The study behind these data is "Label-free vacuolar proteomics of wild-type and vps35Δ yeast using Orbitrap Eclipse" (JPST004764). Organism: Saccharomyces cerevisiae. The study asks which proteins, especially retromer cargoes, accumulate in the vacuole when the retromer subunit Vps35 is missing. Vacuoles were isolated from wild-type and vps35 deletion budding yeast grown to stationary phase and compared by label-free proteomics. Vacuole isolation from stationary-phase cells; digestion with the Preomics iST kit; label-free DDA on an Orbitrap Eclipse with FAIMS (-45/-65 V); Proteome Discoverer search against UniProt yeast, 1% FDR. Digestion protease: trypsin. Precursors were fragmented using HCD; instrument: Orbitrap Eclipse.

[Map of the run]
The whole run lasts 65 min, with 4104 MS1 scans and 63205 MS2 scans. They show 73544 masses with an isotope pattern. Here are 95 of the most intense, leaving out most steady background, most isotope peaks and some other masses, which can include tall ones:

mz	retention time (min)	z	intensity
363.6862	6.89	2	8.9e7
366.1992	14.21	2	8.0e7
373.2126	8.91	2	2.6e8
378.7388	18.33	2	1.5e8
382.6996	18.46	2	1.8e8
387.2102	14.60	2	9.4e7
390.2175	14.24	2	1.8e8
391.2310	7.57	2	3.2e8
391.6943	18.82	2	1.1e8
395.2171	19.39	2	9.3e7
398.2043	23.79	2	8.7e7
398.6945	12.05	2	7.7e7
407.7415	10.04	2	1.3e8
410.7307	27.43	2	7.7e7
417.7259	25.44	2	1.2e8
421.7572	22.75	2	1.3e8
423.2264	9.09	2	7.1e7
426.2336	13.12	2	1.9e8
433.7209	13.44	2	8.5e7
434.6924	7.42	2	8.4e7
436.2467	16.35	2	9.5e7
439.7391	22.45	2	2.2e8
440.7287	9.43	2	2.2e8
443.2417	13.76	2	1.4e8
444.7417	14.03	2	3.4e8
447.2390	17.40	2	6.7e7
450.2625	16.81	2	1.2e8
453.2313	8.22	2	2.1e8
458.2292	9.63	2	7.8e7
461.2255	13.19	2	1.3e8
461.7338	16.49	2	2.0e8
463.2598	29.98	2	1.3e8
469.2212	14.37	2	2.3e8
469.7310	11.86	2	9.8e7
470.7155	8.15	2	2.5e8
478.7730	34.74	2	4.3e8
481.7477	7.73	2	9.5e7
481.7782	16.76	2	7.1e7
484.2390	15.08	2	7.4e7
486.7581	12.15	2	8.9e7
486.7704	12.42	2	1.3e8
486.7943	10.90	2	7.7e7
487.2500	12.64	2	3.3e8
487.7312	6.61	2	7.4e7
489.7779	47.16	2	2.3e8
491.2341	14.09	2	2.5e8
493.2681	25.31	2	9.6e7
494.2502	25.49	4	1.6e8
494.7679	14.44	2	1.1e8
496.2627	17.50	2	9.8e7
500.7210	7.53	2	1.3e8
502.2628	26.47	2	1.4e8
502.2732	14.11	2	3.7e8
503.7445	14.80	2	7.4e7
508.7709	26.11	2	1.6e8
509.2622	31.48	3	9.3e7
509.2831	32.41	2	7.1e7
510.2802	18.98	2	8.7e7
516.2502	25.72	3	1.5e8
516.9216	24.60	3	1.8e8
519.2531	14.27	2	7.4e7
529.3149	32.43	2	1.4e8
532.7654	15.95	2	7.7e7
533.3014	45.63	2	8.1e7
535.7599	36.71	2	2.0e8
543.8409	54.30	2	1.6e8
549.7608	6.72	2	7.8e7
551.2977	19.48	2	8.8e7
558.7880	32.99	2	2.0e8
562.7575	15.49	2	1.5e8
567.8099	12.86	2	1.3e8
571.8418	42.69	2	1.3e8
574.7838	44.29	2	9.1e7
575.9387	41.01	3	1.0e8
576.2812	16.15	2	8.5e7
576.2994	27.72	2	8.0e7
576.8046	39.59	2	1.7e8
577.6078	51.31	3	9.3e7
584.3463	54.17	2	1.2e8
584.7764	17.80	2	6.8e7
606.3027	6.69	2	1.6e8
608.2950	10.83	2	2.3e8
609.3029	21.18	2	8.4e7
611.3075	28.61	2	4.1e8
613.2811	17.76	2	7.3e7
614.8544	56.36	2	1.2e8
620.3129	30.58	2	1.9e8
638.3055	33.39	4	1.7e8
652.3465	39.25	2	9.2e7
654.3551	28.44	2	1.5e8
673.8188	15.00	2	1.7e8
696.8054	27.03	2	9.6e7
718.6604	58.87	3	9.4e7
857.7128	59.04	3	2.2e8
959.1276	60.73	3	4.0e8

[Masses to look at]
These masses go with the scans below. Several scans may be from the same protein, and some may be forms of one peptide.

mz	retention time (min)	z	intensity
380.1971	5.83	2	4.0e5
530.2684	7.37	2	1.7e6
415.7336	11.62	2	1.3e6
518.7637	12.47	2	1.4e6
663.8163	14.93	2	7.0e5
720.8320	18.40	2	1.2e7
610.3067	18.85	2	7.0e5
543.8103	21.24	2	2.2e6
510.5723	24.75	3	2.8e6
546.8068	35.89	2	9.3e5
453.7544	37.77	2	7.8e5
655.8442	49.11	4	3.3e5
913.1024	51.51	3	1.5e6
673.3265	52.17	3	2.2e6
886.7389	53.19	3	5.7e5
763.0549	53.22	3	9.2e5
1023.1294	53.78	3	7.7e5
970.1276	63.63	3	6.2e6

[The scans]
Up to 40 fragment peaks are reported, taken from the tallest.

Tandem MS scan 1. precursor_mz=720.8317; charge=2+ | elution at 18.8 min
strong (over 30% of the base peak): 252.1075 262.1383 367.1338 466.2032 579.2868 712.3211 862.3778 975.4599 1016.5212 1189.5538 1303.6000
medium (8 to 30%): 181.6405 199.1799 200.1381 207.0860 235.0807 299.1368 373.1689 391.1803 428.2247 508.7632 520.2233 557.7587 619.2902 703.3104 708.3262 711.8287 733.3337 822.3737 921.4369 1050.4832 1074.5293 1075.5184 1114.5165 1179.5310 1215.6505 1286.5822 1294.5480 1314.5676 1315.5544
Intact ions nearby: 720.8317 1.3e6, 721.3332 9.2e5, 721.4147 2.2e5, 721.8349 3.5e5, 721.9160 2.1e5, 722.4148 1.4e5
Assigned peaks:
235.0807	b2-NH3
252.1075	b2
262.1383	y2
367.1338	b3
373.1689	y3-H2O
391.1803	y3
466.2032	b4
520.2233	y4
579.2868	b5
619.2902	y5
708.3262	b6
711.8287	parent-H2O++
712.3211	parent-NH3++
733.3337	y6
822.3737	b7
862.3778	y7
921.4369	b8
975.4599	y8
1050.4832	b9
1074.5293	y9
1179.5310	b10
1189.5538	y10
1286.5822	y11-NH3
1294.5480	b11
1303.6000	y11
Top hit: HNDVIENVEEDK (prob. 99%)

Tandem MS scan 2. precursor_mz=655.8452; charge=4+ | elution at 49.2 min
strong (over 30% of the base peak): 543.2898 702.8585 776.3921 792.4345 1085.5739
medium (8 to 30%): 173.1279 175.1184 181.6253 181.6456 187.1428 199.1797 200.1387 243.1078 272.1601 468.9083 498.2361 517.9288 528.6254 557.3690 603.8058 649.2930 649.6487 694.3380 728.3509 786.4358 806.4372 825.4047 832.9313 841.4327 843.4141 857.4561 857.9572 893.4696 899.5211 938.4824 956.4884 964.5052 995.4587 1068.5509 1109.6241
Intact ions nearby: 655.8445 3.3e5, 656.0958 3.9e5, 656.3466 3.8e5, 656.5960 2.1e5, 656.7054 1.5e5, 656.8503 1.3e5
Assigned peaks:
175.1184	y1
243.1078	b2
468.9083	y12+++
517.9288	y13+++
603.8058	y10++
694.3380	y12-NH3++
702.8585	y12++
776.3921	y13++
806.4372	y6
825.4047	b8-H2O
832.9313	y14++
843.4141	b8
893.4696	y7
938.4824	b9-H2O
956.4884	b9
964.5052	y8
Top hit: QNTVIADTLIFPTNQASPHHIFR (prob. 90%)

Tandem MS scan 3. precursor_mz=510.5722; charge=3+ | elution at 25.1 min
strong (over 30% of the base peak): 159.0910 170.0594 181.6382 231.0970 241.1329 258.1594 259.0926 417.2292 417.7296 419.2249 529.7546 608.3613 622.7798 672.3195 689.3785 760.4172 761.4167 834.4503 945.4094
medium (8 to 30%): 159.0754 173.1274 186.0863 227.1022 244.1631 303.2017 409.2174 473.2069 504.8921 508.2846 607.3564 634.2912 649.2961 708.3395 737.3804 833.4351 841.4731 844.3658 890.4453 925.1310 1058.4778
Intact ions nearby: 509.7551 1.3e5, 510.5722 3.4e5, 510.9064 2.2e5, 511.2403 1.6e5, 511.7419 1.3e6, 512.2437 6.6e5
Assigned peaks:
159.0910	W immonium
258.1594	a2
303.2017	y3
473.2069	y8++
504.8921	parent-NH3+++
529.7546	y9++
622.7798	y11++
672.3195	y12++
844.3658	y7
945.4094	y8
1058.4778	y9
Top hit: WVGEITDHC(cam)EGVK (prob. 99%)

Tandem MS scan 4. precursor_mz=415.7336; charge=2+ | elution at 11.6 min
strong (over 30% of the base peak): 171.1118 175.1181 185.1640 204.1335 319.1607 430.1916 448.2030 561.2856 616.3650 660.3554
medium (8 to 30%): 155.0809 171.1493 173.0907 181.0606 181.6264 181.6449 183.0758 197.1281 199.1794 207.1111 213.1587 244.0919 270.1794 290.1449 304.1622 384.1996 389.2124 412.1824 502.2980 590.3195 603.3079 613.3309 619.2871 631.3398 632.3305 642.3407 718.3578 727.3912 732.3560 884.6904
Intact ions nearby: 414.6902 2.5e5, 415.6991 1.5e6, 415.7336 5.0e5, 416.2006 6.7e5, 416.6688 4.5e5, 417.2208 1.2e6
Assigned peaks:
171.1118	b2
185.1640	int VI-CO
204.1335	y2
213.1587	int VI
270.1794	b3
319.1607	y3
430.1916	y4-H2O
448.2030	y4
561.2856	y5
642.3407	y6-H2O
660.3554	y6
Top hit: AVVIEDGK (prob. 99%)

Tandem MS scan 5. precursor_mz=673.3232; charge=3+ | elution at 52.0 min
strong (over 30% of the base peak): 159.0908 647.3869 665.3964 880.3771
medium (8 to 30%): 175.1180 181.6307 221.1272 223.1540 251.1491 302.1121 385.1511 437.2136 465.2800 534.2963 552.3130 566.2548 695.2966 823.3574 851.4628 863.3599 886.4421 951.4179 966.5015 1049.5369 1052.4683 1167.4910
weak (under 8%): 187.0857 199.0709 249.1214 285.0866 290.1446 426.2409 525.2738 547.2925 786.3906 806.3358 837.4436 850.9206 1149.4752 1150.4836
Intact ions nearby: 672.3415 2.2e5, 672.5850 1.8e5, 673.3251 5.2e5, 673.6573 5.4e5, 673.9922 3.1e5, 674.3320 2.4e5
Assigned peaks:
159.0908	W immonium
175.1180	y1
223.1540	a2
251.1491	b2
290.1446	y2
302.1121	int WD
426.2409	b7++
437.2136	y3
465.2800	b4
525.2738	b9-H2O++
534.2963	b5-H2O
552.3130	b5
566.2548	y4
647.3869	b6-H2O
665.3964	b6
695.2966	y5
806.3358	y6-NH3
823.3574	y6
880.3771	y7
951.4179	y8
966.5015	b8
1049.5369	b9-H2O
1052.4683	y9
1149.4752	y10-H2O
1150.4836	y10-H2O isotope
1167.4910	y10
Top hit: HITLSLWDTAGQEEFDR (prob. 99%)

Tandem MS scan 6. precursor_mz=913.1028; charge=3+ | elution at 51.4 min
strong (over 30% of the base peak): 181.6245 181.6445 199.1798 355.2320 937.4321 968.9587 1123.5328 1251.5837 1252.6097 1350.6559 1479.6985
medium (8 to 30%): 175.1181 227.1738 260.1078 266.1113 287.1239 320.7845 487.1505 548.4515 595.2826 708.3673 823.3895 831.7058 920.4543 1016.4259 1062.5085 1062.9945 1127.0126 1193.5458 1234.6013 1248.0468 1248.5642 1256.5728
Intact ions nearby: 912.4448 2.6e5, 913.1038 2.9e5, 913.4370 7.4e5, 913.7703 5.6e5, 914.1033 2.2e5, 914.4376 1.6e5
Assigned peaks: no ion series assigned
Top hit: not identified

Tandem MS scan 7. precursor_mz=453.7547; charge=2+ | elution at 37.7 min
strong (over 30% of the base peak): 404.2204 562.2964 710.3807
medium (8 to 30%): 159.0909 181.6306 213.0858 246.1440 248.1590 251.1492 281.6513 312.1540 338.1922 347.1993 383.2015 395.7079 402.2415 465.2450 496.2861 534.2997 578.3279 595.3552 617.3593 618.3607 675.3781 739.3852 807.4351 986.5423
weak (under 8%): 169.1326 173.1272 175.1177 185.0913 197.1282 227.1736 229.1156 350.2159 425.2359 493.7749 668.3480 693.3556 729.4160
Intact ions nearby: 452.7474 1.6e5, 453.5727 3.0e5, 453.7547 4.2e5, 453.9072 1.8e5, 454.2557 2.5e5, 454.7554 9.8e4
Assigned peaks:
169.1326	a2
185.0913	int PD-CO
197.1282	b2
213.0858	int PD
229.1156	y2-NH3
246.1440	y2
251.1492	int LH
312.1540	b3
350.2159	int VLH
383.2015	y3
395.7079	y7-NH3++
404.2204	y7++
425.2359	int PDVL
465.2450	int DVLH
496.2861	y4
562.2964	int PDVLH
578.3279	y5-NH3
595.3552	y5
675.3781	int PDVLHL
693.3556	y6-NH3
710.3807	y6
807.4351	y7
Top hit: VPDVLHLN (prob. 99%)

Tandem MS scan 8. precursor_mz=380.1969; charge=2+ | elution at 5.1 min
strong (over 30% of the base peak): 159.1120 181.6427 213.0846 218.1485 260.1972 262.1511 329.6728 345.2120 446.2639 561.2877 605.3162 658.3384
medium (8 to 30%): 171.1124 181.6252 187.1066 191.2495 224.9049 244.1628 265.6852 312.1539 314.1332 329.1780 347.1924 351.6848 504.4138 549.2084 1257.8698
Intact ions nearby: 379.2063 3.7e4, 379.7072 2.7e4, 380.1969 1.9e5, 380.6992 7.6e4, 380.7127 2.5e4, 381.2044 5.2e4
Assigned peaks:
171.1124	a2
213.0846	int PD
218.1485	y2
312.1539	int PDV
314.1332	b3
329.1780	y3-H2O
329.6728	y6++
347.1924	y3
446.2639	y4
561.2877	y5
658.3384	y6
Top hit: TPDVEAK (prob. 99%)

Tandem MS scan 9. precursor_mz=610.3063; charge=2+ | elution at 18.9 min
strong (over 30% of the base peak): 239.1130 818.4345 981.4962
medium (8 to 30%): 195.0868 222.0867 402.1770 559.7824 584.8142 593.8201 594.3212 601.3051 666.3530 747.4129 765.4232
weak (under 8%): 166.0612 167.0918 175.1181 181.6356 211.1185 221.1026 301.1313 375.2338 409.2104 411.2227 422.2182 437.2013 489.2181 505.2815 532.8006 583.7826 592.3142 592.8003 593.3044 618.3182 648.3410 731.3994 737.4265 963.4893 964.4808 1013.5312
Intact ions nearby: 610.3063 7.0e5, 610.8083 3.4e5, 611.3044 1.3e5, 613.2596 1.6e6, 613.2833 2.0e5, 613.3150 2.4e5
Assigned peaks:
175.1181	y1
211.1185	a2
221.1026	b2-H2O
239.1130	b2
301.1313	int HY
375.2338	y3
402.1770	b3
559.7824	y9++
601.3051	parent-H2O++
618.3182	y5
731.3994	y6
818.4345	y7
963.4893	y8-H2O
981.4962	y8
Top hit: THYSLNESLR (prob. 99%)

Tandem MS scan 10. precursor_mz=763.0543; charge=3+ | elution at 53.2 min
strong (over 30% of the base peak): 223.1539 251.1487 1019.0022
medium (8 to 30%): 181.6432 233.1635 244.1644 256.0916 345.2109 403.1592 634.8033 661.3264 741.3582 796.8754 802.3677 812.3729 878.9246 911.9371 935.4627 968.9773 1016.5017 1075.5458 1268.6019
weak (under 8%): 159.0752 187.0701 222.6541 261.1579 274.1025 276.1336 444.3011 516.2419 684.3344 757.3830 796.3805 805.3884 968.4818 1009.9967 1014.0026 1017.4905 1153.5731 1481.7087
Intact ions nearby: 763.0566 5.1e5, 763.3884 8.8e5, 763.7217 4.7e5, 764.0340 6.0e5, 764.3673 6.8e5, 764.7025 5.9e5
Assigned peaks:
222.6541	y3++
223.1539	a2
251.1487	b2
403.1592	int WDT
444.3011	y3
516.2419	int LWDT
661.3264	y11++
757.3830	parent-NH3+++
911.9371	y15++
968.4818	y16++
968.9773	y16++ isotope
1009.9967	y17-H2O++
1019.0022	y17++
1075.5458	y18++
Top hit: HITLSLWDTAGQEEFDRLR (prob. 90%)

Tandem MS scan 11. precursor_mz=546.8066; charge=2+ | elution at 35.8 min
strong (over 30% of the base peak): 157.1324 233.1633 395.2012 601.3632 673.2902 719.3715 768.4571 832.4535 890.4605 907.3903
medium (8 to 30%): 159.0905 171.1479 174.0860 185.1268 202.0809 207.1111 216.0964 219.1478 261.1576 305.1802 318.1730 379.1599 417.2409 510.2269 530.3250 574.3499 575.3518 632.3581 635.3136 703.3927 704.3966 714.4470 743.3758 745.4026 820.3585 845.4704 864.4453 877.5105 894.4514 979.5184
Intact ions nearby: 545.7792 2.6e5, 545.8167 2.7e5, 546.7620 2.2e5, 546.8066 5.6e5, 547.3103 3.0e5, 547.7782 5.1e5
Assigned peaks:
216.0964	b2
261.1576	y3
318.1730	y4
379.1599	b3
417.2409	y5
530.3250	y6
601.3632	y7
714.4470	y8
832.4535	b8
877.5105	y9
Top hit: TNYIALVGGGK (prob. 99%)

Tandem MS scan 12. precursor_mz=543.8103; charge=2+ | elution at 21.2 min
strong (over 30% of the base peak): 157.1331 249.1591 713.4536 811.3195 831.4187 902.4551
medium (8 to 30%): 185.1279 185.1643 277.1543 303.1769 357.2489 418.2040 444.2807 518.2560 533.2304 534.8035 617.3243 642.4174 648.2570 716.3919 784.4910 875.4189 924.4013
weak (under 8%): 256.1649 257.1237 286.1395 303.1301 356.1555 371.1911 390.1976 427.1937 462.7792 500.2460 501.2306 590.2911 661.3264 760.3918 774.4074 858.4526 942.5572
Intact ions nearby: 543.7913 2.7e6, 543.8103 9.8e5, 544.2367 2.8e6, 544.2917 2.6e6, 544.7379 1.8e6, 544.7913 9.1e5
Assigned peaks:
303.1301	b4
356.1555	b5-H2O
357.2489	y3
427.1937	b6-H2O
444.2807	y4
462.7792	y10-H2O++
534.8035	parent-H2O++
642.4174	y6
713.4536	y7
784.4910	y8
942.5572	y10
Top hit: GSGTAAVVSPIK (prob. 99%)

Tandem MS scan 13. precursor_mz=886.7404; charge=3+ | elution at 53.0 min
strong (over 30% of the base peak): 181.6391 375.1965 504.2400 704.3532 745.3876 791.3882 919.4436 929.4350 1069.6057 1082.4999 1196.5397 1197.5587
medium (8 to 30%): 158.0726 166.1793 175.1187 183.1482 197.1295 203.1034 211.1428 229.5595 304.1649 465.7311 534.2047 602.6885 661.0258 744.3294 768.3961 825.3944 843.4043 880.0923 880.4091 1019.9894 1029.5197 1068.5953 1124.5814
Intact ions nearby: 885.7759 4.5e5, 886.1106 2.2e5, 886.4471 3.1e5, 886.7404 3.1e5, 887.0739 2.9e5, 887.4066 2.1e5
Assigned peaks:
175.1187	y1
183.1482	int PL-CO
203.1034	b2
211.1428	int PL
304.1649	y2
375.1965	y3
504.2400	y4
534.2047	b5
704.3532	y6
744.3294	b7
791.3882	y7
825.3944	b8-H2O
843.4043	b8
919.4436	y8
1082.4999	y9
1196.5397	y10
Top hit: TTEDSPLVTLEM(ox)ENYQSSIEAER (prob. 99%)

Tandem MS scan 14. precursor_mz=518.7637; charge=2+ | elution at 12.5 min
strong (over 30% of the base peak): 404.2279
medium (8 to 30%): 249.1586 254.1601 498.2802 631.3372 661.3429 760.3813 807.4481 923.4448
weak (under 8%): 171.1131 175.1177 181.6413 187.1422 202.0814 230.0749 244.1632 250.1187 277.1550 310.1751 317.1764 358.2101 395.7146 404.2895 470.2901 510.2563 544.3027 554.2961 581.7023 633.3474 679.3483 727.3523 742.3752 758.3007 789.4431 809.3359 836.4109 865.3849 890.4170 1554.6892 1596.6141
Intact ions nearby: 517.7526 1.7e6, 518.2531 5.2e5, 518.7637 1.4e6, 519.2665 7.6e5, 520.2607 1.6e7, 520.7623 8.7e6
Assigned peaks:
202.0814	a2
230.0749	b2
254.1601	int PR
310.1751	y2
395.7146	y6-NH3++
404.2279	y6++
498.2802	int PRPF
554.2961	y4
661.3429	int PRPFY
727.3523	b6
807.4481	y6
890.4170	b7
Top hit: NDPRPFYK (prob. 90%)

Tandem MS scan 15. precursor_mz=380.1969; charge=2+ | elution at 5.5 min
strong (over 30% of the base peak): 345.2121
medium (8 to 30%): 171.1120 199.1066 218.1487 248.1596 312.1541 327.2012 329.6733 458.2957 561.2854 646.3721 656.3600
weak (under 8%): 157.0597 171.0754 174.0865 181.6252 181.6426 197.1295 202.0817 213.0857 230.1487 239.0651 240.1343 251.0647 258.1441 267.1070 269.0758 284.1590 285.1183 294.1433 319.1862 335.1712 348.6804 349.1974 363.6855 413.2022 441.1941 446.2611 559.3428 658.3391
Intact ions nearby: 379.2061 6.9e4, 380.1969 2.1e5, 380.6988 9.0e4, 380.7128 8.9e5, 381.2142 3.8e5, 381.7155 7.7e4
The same precursor as scan 8 and at about the same time. Shared peaks include scan 8's y2, y4, y5, y6 and y6++.
Assigned peaks:
171.1120	a2
199.1066	b2
218.1487	y2
329.6733	y6++
413.2022	b4
446.2611	y4
561.2854	y5
658.3391	y6
Top hit: TPDVEAK (prob. 98%)

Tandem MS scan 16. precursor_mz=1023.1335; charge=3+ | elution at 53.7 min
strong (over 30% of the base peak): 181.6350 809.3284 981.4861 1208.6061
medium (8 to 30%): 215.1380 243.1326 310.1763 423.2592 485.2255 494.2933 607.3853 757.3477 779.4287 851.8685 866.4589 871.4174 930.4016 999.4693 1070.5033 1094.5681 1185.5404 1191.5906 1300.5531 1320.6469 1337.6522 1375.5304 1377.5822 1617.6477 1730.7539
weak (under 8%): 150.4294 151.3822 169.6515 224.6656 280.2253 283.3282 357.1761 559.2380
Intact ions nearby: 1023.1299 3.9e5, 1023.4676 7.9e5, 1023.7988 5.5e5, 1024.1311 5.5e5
Assigned peaks:
215.1380	a2
243.1326	b2
310.1763	y2
357.1761	int LEN
423.2592	y3
494.2933	y4
607.3853	y5
757.3477	b7
779.4287	y7
809.3284	b15++
866.4589	y8
930.4016	b17++
981.4861	y9
999.4693	b9
1070.5033	b10
1094.5681	y10
1185.5404	b11
1191.5906	y11-NH3
1208.6061	y11
1300.5531	b12
1320.6469	y12-NH3
1337.6522	y12
1617.6477	b15
1730.7539	b16
Top hit: LEGADDRLEADDSDDLENIDSGDLALYK (prob. 99%)

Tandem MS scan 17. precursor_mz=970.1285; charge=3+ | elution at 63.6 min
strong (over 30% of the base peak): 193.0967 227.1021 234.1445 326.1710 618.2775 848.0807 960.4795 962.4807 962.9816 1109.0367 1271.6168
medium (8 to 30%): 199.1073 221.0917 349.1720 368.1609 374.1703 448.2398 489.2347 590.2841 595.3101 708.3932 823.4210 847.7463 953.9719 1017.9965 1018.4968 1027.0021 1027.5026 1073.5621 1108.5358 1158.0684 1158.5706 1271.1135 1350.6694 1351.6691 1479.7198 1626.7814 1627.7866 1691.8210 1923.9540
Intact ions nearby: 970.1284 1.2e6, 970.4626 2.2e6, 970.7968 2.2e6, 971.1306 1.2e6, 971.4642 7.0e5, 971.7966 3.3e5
Assigned peaks:
193.0967	a2
199.1073	int PT
221.0917	b2
227.1021	int PE
234.1445	y2
326.1710	int PEV
349.1720	y3
368.1609	b3
374.1703	int FPE
448.2398	y4
489.2347	int PEVY
595.3101	y5
618.2775	int PEVYE
708.3932	y6
823.4210	y7
847.7463	y21+++
848.0807	y21+++ isotope
953.9719	y16-NH3++
960.4795	y8
962.4807	y16++
962.9816	y16++ isotope
1017.9965	y17-H2O++
1018.4968	y17-NH3++
1027.0021	y17++
1027.5026	y17++ isotope
1073.5621	y9
1108.5358	y18++
1109.0367	y18++ isotope
1158.0684	y19++
1158.5706	y19++ isotope
1271.1135	y21++
1271.6168	y21++ isotope
1350.6694	y11
1351.6691	y11 isotope
1479.7198	y12
1626.7814	y13
1627.7866	y13 isotope
1923.9540	y16
Top hit: GYFPEVYEPTVFENYIHDIFVDSK (prob. 99%)

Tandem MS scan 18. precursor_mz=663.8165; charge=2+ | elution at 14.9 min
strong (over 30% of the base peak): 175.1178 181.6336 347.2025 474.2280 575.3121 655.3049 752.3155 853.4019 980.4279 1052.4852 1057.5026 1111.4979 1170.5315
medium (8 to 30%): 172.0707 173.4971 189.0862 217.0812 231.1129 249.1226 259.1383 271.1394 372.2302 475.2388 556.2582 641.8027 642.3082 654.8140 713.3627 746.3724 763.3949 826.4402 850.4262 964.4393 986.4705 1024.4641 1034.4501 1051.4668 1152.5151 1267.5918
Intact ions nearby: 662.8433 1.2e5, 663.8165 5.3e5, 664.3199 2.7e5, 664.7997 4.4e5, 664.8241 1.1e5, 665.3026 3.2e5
Assigned peaks:
175.1178	y1
189.0862	int TD-CO
217.0812	int TD
259.1383	y2-NH3
347.2025	y3
474.2280	b4
575.3121	y5
654.8140	parent-H2O++
655.3049	parent-NH3++
752.3155	b6
853.4019	y7
980.4279	b8
1034.4501	b9-NH3
1051.4668	b9
1152.5151	b10
1170.5315	y10
Top hit: RTTDYDLDATR (prob. 99%)

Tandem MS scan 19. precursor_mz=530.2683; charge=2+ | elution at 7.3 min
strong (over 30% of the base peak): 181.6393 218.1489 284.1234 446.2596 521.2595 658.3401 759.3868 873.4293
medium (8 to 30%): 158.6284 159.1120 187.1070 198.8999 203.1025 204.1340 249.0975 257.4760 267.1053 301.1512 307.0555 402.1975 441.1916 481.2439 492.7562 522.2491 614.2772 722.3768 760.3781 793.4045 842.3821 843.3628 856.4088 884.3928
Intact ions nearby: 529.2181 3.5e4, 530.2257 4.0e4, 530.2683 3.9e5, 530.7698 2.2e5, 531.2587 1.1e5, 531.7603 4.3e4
Against scan 8, this peptide measures about 300.14 Da heavier. The peaks in common include scan 8's y2, y4 and y6. Shifted by that mass: scan 8's b3 to 614.2772 (b5 here).
Assigned peaks:
159.1120	a1
218.1489	y2
284.1234	b2-NH3
301.1512	b2
402.1975	b3
446.2596	y4
481.2439	b4-H2O
521.2595	parent-H2O++
614.2772	b5
658.3401	y6
759.3868	y7
842.3821	b7
856.4088	y8-NH3
873.4293	y8
Top hit: K(cm)NTPDVEAK (prob. 75%)

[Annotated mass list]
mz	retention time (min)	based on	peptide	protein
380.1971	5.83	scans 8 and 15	TPDVEAK	PBI2
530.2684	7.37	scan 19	K(cm)NTPDVEAK (uncertain)	PBI2, if the peptide is right
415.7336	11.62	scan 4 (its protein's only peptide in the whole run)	AVVIEDGK	YCR102C (or a close relative) (rests on one peptide)
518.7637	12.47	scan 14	NDPRPFYK	HXT5
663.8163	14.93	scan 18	RTTDYDLDATR	HXT5
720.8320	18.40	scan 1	HNDVIENVEEDK	PBI2
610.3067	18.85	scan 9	THYSLNESLR	HSV2
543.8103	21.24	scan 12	GSGTAAVVSPIK	BAT1
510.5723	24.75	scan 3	WVGEITDHC(cam)EGVK	RHO3
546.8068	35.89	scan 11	TNYIALVGGGK	HSV2
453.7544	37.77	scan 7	VPDVLHLN	PBI2
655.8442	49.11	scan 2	QNTVIADTLIFPTNQASPHHIFR	YMR226C
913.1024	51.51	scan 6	no label	-
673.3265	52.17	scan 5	HITLSLWDTAGQEEFDR	RHO3
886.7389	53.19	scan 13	TTEDSPLVTLEM(ox)ENYQSSIEAER	HXT5
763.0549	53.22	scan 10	HITLSLWDTAGQEEFDRLR	RHO3
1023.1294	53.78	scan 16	LEGADDRLEADDSDDLENIDSGDLALYK	TMA17
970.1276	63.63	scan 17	GYFPEVYEPTVFENYIHDIFVDSK	RHO3

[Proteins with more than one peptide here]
- Scans 1, 7, 8 and 15: 3 peptides of Protease B inhibitor 2 (PBI2, P0CT04). These scans cover residues 13-19, 46-53 and 59-70 of its 75 residues. Scan 19 may belong here too.
- Scans 3, 5, 10 and 17: 4 peptides of GTP-binding protein RHO3 (RHO3, Q00245). These scans cover residues 39-81 and 110-122 of its 231 residues.
- Scans 9 and 11: 2 peptides of SVP1-like protein 2 (HSV2, P50079). These scans cover residues 77-87 and 416-425 of its 448 residues.
- Scans 13, 14 and 18: 3 peptides of Probable glucose transporter HXT5 (HXT5, P38695). These scans cover residues 303-325 and 567-585 of its 592 residues.